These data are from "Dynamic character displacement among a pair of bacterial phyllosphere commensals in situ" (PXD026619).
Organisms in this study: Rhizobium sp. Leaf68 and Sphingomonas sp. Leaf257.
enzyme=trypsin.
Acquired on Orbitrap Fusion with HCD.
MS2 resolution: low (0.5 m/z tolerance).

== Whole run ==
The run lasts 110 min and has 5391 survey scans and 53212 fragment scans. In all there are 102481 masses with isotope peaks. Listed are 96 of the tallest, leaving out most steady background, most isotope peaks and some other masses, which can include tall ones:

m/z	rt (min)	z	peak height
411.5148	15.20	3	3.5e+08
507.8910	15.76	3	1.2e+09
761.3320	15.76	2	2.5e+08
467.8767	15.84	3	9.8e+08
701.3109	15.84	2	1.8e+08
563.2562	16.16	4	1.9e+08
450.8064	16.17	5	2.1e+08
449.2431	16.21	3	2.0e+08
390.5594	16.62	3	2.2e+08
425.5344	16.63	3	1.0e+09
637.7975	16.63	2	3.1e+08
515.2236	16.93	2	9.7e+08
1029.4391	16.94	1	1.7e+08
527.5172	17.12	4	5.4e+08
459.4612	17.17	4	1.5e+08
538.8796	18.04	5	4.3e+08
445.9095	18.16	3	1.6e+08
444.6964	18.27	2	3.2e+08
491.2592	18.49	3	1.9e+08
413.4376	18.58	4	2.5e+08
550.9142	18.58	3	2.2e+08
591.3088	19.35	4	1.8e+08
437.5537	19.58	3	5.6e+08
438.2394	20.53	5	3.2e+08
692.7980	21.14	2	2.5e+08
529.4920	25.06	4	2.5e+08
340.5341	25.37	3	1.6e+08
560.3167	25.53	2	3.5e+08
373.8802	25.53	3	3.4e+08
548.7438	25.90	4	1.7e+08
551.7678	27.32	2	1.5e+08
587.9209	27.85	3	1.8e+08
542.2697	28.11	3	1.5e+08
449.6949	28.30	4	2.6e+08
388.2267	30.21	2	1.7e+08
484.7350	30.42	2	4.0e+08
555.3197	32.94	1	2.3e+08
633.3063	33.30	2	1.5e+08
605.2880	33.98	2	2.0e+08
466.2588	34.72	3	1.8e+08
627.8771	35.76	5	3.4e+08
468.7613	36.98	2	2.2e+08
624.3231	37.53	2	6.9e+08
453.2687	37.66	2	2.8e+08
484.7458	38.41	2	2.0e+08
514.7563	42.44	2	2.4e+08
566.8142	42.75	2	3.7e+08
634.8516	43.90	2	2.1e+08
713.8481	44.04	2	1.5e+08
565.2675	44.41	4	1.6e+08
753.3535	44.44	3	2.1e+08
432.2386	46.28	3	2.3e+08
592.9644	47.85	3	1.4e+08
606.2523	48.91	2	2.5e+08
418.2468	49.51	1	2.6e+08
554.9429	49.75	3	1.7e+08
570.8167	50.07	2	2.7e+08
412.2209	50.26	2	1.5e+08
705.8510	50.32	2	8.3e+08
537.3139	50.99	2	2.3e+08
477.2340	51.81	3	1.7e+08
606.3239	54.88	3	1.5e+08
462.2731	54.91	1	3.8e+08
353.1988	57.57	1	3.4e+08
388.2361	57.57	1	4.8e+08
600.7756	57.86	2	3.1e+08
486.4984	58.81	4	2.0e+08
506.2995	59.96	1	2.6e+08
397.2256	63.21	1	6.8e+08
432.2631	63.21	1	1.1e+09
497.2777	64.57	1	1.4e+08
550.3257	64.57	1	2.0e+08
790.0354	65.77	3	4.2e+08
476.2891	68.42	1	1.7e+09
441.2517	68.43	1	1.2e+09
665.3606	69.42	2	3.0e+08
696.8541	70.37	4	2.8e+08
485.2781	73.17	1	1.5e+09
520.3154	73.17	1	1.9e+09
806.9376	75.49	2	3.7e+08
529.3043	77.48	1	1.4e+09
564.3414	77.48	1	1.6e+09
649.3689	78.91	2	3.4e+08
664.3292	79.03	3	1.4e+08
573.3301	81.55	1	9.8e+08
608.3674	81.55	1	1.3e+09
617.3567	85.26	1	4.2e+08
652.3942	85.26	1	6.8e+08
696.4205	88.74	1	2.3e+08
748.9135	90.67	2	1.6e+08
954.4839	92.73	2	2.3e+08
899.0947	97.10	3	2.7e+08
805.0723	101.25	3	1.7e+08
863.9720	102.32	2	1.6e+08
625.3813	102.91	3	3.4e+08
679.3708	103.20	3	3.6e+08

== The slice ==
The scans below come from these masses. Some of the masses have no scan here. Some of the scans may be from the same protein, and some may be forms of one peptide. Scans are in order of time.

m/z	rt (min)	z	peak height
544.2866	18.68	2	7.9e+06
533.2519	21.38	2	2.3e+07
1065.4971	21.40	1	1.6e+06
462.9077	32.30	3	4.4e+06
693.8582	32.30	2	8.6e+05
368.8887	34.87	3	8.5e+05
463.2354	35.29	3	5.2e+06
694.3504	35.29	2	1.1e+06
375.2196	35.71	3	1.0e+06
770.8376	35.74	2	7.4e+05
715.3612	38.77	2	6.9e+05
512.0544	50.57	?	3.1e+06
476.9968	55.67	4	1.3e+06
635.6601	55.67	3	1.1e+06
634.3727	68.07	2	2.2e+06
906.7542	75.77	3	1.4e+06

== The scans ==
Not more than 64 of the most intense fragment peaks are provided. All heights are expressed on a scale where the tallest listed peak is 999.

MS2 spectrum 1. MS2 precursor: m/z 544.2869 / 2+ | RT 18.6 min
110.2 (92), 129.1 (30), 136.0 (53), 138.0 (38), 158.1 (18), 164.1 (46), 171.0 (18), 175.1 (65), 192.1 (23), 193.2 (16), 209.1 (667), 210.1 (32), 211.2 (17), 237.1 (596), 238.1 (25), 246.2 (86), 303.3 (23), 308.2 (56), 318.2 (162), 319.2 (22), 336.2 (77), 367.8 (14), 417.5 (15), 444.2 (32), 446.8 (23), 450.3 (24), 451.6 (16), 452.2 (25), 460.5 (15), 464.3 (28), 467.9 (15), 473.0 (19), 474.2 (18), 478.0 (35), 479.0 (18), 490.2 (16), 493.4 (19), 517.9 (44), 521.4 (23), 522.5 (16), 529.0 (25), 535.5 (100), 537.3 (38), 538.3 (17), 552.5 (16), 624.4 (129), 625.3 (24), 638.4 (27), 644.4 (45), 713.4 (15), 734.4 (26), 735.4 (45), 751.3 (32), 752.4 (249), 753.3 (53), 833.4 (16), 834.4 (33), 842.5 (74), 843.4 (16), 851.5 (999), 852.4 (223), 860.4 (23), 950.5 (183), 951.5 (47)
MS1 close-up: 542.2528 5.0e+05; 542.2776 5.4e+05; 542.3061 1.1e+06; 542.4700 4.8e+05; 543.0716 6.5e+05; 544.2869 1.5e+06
Annotation:
  175.1 y(1) +R
  303.3 y(3) +AG
  450.3 y(4) +F
  537.3 y(5) +S
  624.4 y(6) +S
  752.4 y(7) +Q
  851.5 y(8) +V
  950.5 y(9) +V
  237.1 b(2) +HV
  336.2 b(3) +V
  464.3 b(4) +Q
  638.4 b(6) +SS
  734.4 y(7)-H2O
  735.4 y(7)-NH3
  834.4 y(8)-NH3
  318.2 b(3)-H2O
  209.1 a(2)
  308.2 a(3)
  535.5 prec-H2O²⁺
  538.3 y(5) isotope
  625.3 y(6) isotope
  753.3 y(7) isotope
  852.4 y(8) isotope
  951.5 y(9) isotope
Assignment: HVVQSSFAGR
Estimated confidence: confident
Other candidates: none in contention

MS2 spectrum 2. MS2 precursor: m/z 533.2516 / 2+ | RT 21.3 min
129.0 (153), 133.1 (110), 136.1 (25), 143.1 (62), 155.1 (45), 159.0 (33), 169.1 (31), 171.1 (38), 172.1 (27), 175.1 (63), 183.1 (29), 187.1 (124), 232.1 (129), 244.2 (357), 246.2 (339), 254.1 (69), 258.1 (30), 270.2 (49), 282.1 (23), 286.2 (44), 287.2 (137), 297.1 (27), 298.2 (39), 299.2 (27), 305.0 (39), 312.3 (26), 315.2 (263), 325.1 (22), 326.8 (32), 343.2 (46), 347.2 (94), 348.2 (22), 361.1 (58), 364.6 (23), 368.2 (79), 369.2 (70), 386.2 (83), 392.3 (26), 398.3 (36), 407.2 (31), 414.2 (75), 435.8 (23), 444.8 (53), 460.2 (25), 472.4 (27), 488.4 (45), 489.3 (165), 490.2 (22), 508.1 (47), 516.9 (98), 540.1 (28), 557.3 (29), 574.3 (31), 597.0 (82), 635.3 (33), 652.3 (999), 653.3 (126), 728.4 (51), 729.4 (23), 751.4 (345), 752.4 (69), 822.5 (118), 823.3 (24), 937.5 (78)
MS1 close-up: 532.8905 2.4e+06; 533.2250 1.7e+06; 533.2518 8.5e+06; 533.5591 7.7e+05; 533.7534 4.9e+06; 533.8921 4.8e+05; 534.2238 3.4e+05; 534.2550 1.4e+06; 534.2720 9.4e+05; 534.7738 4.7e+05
Annotation:
  175.1 y(1) +R
  246.2 y(2) +A
  361.1 y(3) +D
  489.3 y(4) +Q
  652.3 y(5) +Y
  751.4 y(6) +V
  822.5 y(7) +A
  937.5 y(8) +D
  129.0 b(2) +GA
  244.2 b(3) +D
  315.2 b(4) +A
  414.2 b(5) +V
  635.3 y(5)-NH3
  297.1 b(4)-H2O
  287.2 a(4)
  386.2 a(5)
  136.1 imm(Y)
  490.2 y(4) isotope
  653.3 y(5) isotope
  752.4 y(6) isotope
  823.3 y(7) isotope
Assignment: GADAVYQDAR
Estimated confidence: confident
Other candidates: none in contention

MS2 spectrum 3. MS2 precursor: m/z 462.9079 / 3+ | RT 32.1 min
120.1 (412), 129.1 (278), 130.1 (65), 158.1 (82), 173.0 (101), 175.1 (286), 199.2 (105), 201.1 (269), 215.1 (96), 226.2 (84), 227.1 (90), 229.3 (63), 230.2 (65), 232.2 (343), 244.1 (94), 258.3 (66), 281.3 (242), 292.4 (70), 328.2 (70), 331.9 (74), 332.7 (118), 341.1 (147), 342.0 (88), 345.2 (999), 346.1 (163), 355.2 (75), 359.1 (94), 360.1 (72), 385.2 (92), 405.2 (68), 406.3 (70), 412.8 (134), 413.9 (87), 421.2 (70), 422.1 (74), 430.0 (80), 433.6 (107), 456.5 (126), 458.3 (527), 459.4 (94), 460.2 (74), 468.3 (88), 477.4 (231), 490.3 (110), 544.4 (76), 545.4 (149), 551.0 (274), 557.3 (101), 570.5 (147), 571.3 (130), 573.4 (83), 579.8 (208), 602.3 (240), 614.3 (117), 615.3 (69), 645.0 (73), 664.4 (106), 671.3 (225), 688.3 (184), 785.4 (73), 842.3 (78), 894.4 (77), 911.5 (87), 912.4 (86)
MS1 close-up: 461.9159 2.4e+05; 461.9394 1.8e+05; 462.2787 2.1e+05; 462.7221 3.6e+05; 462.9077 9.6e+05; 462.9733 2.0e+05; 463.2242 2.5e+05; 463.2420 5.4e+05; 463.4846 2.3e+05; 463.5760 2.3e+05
Annotation:
  175.1 y(1) +R
  232.2 y(2) +G
  345.2 y(3) +I
  458.3 y(4) +I
  545.4 y(5) +S
  602.3 y(6) +G
  359.1 y(7)²⁺ +N
  579.8 y(12)²⁺
  229.3 b(2) +DI
  385.2 b(3) +R
  557.3 b(5) +DG
  614.3 b(6) +G
  671.3 b(7) +G
  785.4 b(8) +N
  842.3 b(9) +G
  158.1 y(1)-NH3
  328.2 y(3)-NH3
  412.8 b(9)-H2O²⁺
  911.5 b(10)-H2O
  201.1 a(2)
  459.4 y(4) isotope
Assignment: DIRDGGGNGSIIGR
Estimated confidence: confident
Other candidates: none in contention

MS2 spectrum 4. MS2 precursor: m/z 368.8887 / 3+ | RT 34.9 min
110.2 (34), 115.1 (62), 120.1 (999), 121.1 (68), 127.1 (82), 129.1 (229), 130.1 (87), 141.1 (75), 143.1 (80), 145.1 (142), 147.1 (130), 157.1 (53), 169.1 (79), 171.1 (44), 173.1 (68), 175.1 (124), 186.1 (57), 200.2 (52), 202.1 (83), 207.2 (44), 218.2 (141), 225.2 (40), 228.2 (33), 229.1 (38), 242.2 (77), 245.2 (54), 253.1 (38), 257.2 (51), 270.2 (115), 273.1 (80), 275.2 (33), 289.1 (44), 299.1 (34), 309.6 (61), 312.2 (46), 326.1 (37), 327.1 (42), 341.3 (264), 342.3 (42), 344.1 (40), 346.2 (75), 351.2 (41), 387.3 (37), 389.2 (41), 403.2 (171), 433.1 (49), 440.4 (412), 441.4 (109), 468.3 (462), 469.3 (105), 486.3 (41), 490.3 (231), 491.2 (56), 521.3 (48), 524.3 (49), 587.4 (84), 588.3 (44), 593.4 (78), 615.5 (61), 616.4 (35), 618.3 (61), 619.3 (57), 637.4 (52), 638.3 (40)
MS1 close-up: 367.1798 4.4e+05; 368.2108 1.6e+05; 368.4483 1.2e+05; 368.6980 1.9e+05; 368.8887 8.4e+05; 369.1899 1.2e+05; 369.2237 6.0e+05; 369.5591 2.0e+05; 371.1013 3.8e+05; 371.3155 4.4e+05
Annotation:
  147.1 y(1) +K
  218.2 y(2) +A
  289.1 y(3) +A
  145.1 y(3)²⁺
  346.2 y(4) +G
  403.2 y(5) +G
  202.1 y(5)²⁺
  490.3 y(6) +S
  637.4 y(7) +F
  270.2 b(2) +RI
  468.3 b(4) +VV
  615.5 b(5) +F
  200.2 y(2)-H2O
  253.1 b(2)-NH3
  242.2 a(2)
  341.3 a(3)
  440.4 a(4)
  129.1 a(1) or y(1)-H2O
  120.1 imm(F)
  469.3 b(4) isotope
  491.2 y(6) isotope
Assignment: RIVVFSGGAAK
Estimated confidence: confident
Other candidates: none in contention

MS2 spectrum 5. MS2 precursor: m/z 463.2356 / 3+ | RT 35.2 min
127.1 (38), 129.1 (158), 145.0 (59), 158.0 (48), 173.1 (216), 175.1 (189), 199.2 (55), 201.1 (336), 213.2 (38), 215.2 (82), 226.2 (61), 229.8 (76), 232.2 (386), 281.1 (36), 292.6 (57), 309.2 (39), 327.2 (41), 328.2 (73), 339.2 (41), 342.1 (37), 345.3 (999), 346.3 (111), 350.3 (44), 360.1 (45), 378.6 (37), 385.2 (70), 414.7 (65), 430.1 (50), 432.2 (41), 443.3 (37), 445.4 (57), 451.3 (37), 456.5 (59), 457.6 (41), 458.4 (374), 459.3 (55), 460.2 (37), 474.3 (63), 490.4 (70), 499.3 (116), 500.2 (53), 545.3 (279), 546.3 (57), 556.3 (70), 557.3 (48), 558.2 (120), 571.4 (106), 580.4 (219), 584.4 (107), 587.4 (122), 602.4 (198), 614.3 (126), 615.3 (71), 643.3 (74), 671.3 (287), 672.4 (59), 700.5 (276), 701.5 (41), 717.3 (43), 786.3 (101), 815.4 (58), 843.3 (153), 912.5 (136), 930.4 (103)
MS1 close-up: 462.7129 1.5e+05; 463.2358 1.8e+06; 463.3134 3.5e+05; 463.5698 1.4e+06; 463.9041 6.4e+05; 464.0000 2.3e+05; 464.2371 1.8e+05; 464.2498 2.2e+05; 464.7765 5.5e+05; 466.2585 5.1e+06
Compared with scan 3, the neutral mass is about 0.98 Da heavier. Recurring here: that scan's b(6), b(7), y(1), y(2), y(3), y(4), y(5) and y(6).
Annotation:
  175.1 y(1) +R
  232.2 y(2) +G
  345.3 y(3) +I
  173.1 y(3)²⁺
  458.4 y(4) +I
  545.3 y(5) +S
  602.4 y(6) +G
  717.3 y(7) +N[Deamidated]
  580.4 y(12)²⁺
  385.2 b(3) +DIR
  614.3 b(6) +DGG
  671.3 b(7) +G
  786.3 b(8) +N[Deamidated]
  843.3 b(9) +G
  930.4 b(10) +S
  215.2 y(2)-NH3
  584.4 y(6)-H2O
  571.4 y(12)-H2O²⁺
  912.5 b(10)-H2O
  201.1 a(2)
  459.3 y(4) isotope
  546.3 y(5) isotope
  672.4 b(7) isotope
Assignment: DIRDGGGN[Deamidated]GSIIGR
Estimated confidence: confident
Other candidates: none in contention

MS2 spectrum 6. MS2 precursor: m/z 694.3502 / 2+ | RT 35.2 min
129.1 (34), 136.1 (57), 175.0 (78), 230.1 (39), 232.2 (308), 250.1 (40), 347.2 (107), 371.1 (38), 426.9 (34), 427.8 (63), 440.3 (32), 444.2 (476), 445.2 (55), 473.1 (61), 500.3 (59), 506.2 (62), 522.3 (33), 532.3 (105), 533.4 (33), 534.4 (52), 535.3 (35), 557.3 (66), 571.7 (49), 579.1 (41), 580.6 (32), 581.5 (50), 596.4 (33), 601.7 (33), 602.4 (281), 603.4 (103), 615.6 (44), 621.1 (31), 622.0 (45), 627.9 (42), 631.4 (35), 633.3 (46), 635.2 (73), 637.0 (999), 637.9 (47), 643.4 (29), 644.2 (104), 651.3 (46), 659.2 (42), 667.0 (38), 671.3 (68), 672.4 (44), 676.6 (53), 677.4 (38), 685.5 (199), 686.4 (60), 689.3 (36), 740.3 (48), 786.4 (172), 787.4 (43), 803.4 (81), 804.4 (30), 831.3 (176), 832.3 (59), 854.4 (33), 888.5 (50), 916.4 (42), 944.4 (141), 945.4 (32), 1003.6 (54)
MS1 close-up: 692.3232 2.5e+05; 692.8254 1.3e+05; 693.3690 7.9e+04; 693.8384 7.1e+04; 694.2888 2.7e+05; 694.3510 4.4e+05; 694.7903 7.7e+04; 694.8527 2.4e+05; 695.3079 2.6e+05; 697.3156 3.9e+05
Same neutral mass as scan 5, in a different charge state and at about the same time. Shared peaks include that scan's b(7), b(8), y(1), y(2) and y(6).
Annotation:
  175.0 y(1) +R
  232.2 y(2) +G
  602.4 y(6)
  831.3 y(9) +GGN[Deamidated]
  888.5 y(10) +G
  444.2 y(10)²⁺
  1003.6 y(11) +D
  637.0 y(13)²⁺ +IR
  500.3 b(4)
  557.3 b(5) +G
  671.3 b(7) +GG
  786.4 b(8) +N[Deamidated]
  440.3 y(4)-H2O
  596.4 b(6)-H2O
  643.4 a(7)
  685.5 prec-H2O²⁺
  603.4 y(6) isotope
  787.4 b(8) isotope
  832.3 y(9) isotope
Assignment: DIRDGGGN[Deamidated]GSIIGR
Estimated confidence: confident
Other candidates: none in contention

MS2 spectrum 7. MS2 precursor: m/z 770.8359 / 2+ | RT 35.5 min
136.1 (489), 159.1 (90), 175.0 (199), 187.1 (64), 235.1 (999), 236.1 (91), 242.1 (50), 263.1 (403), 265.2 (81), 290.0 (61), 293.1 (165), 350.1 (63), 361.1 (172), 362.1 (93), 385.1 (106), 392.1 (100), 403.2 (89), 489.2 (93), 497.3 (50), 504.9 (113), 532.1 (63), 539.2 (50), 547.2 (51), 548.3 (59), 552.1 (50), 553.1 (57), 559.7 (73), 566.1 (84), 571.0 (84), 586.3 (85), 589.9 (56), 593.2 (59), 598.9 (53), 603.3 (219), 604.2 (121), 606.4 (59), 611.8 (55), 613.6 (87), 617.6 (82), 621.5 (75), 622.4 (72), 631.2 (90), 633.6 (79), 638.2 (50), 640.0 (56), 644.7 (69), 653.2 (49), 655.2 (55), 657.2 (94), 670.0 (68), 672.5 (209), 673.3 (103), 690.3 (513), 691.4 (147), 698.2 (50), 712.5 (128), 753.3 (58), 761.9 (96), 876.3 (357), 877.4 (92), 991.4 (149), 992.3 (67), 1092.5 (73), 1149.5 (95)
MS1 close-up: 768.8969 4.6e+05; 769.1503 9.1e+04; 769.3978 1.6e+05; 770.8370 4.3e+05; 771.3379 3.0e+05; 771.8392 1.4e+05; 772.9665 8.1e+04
Annotation:
  175.0 y(1) +R
  290.0 y(2) +D
  361.1 y(3) +A
  489.2 y(4) +Q
  603.3 y(5) +N
  690.3 y(6) +S
  876.3 y(7) +W
  991.4 y(8) +D
  1092.5 y(9) +T
  1149.5 y(10) +G
  263.1 b(2) +VY
  392.1 b(3) +E
  586.3 y(5)-NH3
  712.5 y(12)-H2O²⁺
  235.1 a(2)
  761.9 prec-H2O²⁺
  136.1 imm(Y)
  159.1 imm(W)
  691.4 y(6) isotope
  877.4 y(7) isotope
  992.3 y(8) isotope
Assignment: VYEGTDWSNQADR
Estimated confidence: confident
Other candidates: none in contention

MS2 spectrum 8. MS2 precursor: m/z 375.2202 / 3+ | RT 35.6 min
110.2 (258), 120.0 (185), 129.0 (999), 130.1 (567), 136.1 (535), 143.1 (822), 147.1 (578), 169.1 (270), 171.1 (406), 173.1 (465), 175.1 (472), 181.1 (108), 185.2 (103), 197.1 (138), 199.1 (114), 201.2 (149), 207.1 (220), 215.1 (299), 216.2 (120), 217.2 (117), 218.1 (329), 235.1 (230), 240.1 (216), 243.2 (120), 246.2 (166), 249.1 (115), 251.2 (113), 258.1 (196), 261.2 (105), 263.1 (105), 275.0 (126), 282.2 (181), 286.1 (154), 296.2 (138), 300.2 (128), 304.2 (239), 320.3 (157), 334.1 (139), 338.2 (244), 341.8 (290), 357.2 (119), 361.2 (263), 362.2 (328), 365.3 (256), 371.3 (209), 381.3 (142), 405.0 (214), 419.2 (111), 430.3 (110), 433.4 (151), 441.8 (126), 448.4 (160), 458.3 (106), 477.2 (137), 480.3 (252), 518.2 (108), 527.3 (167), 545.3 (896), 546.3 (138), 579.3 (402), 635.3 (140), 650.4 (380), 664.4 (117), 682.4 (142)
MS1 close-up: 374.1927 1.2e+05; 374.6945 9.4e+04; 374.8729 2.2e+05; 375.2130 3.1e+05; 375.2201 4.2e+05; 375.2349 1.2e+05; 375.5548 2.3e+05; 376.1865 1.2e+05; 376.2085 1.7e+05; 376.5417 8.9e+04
Annotation:
  147.1 y(1) +K
  246.2 y(2) +V
  448.4 y(4) +TT
  545.3 y(5) +P
  682.4 y(6) +H
  341.8 y(6)²⁺
  441.8 y(8)²⁺ +SL
  129.0 b(2) +AG
  579.3 b(6)
  110.2 imm(H)
  546.3 y(5) isotope
Assignment: AGLSLHPTTVK
Estimated confidence: leaning
Other candidates: none in contention

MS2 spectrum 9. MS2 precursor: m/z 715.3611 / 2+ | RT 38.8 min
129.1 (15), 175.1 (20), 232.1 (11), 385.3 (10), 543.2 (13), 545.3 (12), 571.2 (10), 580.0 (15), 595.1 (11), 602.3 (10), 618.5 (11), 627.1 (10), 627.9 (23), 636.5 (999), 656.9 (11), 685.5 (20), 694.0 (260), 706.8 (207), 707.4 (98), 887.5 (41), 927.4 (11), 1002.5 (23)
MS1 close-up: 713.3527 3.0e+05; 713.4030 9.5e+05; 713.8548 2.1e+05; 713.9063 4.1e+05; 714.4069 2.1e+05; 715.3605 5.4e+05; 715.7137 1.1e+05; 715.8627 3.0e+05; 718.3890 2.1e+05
Against scan 3, the neutral mass is about 43.01 Da heavier. Recurring here: that scan's y(1), y(2), y(5) and y(6).
Annotation:
  175.1 y(1) +R
  232.1 y(2) +G
  545.3 y(5) +SII
  602.3 y(6) +G
  887.5 y(10)
  1002.5 y(11) +D
  636.5 y(13)²⁺ +IR
  543.2 b(4)
Assignment: [Carbamyl]-DIRDGGGNGSIIGR
Estimated confidence: fairly confident
Other candidates: none in contention

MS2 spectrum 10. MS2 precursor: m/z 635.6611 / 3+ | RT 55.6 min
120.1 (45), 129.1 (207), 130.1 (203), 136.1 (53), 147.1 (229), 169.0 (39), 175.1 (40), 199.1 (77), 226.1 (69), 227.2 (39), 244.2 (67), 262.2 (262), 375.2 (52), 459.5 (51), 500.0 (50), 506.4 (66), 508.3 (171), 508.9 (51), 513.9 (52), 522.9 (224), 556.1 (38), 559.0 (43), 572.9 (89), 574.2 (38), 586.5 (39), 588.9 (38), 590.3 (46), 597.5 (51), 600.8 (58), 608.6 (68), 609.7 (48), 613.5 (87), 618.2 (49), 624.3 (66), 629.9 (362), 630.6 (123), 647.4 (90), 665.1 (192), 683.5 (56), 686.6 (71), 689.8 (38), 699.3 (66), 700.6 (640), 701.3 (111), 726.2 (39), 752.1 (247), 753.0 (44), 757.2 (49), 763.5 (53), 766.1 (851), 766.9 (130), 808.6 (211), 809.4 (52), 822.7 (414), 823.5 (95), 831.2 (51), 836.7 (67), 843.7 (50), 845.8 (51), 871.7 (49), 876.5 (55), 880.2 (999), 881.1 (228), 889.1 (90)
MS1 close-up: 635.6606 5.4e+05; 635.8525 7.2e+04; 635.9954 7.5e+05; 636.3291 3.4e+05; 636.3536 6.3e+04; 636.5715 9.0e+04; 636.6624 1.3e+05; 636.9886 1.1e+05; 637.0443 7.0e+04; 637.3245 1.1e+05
Annotation:
  147.1 y(1) +K
  262.2 y(2) +D
  375.2 y(3) +L
  506.4 y(4) +M
  647.4 b(5)
  508.3 b(8)²⁺ +PRD
  572.9 b(9)²⁺ +E
  665.1 b(11)²⁺ +AL
  700.6 b(12)²⁺ +A
  766.1 b(13)²⁺ +M
  822.7 b(14)²⁺ +L
  880.2 b(15)²⁺ +D
  129.1 y(1)-H2O
  244.2 y(2)-H2O
  120.1 imm(F)
Assignment: NTFQRPRDEALAMLDK
Estimated confidence: confident
Other candidates: none in contention

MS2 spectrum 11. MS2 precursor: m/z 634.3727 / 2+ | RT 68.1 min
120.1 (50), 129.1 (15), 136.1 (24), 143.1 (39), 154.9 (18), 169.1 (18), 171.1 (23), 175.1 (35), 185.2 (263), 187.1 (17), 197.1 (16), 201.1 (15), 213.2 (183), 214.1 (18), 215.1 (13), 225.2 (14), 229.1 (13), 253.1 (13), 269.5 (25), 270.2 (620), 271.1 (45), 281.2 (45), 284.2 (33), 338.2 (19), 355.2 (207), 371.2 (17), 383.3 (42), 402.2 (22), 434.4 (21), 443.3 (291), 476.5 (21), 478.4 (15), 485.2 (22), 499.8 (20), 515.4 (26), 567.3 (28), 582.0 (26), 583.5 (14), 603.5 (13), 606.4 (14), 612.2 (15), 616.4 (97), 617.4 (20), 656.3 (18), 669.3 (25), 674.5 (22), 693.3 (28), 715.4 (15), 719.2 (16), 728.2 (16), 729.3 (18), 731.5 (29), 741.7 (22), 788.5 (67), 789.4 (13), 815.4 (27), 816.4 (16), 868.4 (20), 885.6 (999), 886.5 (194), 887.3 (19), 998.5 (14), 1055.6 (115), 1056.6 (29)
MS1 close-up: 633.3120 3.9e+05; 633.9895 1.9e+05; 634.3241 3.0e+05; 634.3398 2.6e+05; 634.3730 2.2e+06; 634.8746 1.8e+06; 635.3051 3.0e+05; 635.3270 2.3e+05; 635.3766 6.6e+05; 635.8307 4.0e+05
Annotation:
  175.1 y(1) +R
  402.2 y(3) +QV
  515.4 y(4) +L
  616.4 y(5) +T
  731.5 y(6) +D
  788.5 y(7) +G
  885.6 y(8) +P
  443.3 y(8)²⁺
  1055.6 y(10) +GL
  213.2 b(2) +VI
  270.2 b(3) +G
  383.3 b(4) +L
  868.4 y(8)-NH3
  185.2 a(2)
  355.2 a(4)
  617.4 y(5) isotope
  789.4 y(7) isotope
  886.5 y(8) isotope
  1056.6 y(10) isotope
Assignment: VIGLPGDTLQVR
Estimated confidence: confident
Other candidates: none in contention

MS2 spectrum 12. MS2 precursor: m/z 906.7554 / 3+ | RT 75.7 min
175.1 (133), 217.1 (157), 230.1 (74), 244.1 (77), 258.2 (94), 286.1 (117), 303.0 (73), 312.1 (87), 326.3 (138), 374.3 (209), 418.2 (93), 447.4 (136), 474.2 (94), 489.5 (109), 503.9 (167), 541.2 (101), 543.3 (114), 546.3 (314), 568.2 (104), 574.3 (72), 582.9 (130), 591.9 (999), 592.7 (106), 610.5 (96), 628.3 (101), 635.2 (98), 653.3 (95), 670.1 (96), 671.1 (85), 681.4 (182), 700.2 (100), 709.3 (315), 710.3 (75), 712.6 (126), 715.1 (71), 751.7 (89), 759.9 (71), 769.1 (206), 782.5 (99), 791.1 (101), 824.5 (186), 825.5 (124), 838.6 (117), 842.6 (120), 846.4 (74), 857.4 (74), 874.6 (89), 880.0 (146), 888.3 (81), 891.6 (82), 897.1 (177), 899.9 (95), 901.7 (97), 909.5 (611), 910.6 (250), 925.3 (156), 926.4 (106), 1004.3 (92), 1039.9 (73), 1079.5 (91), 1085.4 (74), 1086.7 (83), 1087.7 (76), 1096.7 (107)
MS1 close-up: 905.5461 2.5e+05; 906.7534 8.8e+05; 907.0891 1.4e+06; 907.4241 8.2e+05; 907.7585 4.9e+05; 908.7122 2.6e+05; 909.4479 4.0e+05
Annotation:
  175.1 y(1) +R
  374.3 y(3) +QA
  546.3 y(5) +GD
  709.3 y(6) +Y
  824.5 y(7) +D
  925.3 y(8) +T
  1085.4 y(9) +C[Carbamidomethyl]
  543.3 y(9)²⁺
  591.9 y(10)²⁺ +P
  568.2 b(5)
  681.4 b(6) +I
  909.5 b(8) +DI
  503.9 b(9)²⁺ +P
  769.1 b(14)²⁺
  891.6 b(8)-H2O
  759.9 b(14)-H2O²⁺
  710.3 y(6) isotope
  825.5 y(7) isotope
  910.6 b(8) isotope
  926.4 y(8) isotope
Assignment: GPLHYIDIPIDTNSPC[Carbamidomethyl]TDYGDQAR
Estimated confidence: confident
Other candidates: none in contention

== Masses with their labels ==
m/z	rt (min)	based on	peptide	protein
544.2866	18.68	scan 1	HVVQSSFAGR	fructose-bisphosphate aldolase (A0A7Y7QRZ7)
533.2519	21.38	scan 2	GADAVYQDAR	fructose-bisphosphate aldolase (A0A7Y7QRZ7)
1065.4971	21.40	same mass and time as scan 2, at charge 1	GADAVYQDAR	fructose-bisphosphate aldolase (A0A7Y7QRZ7)
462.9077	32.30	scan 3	DIRDGGGNGSIIGR	fructose-bisphosphate aldolase (A0A7Y7QRZ7)
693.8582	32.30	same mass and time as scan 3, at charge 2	DIRDGGGNGSIIGR	fructose-bisphosphate aldolase (A0A7Y7QRZ7)
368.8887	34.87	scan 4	RIVVFSGGAAK	fructose-bisphosphate aldolase (A0A7Y7QRZ7)
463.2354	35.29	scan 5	DIRDGGGN[Deamidated]GSIIGR	fructose-bisphosphate aldolase (A0A7Y7QRZ7)
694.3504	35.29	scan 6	DIRDGGGN[Deamidated]GSIIGR	fructose-bisphosphate aldolase (A0A7Y7QRZ7)
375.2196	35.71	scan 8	AGLSLHPTTVK (uncertain)	lepB, if the peptide is right
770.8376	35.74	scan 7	VYEGTDWSNQADR	fructose-bisphosphate aldolase (A0A7Y7QRZ7)
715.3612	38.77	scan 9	[Carbamyl]-DIRDGGGNGSIIGR	fructose-bisphosphate aldolase (A0A7Y7QRZ7)
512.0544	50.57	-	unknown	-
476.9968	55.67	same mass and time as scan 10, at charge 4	NTFQRPRDEALAMLDK	fructose-bisphosphate aldolase (A0A7Y7QRZ7)
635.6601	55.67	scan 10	NTFQRPRDEALAMLDK	fructose-bisphosphate aldolase (A0A7Y7QRZ7)
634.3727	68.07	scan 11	VIGLPGDTLQVR	a variant or close relative of lepB
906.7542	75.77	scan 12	GPLHYIDIPIDTNSPC[Carbamidomethyl]TDYGDQAR	lepB

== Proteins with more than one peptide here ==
- Scans 1, 2, 3, 4, 5, 6, 7, 9 and 10: 6 peptides of fructose-bisphosphate aldolase (HKX05_02165, A0A7Y7QRZ7, Sphingomonas sanguinis). These scans cover residues 218-230 and 233-293 of its 302 residues.
- Scans 11 and 12: 2 peptides of Signal peptidase I (lepB, A0A7Y7QY86, Sphingomonas sanguinis) or of its close relatives. Scan 8 may belong here too.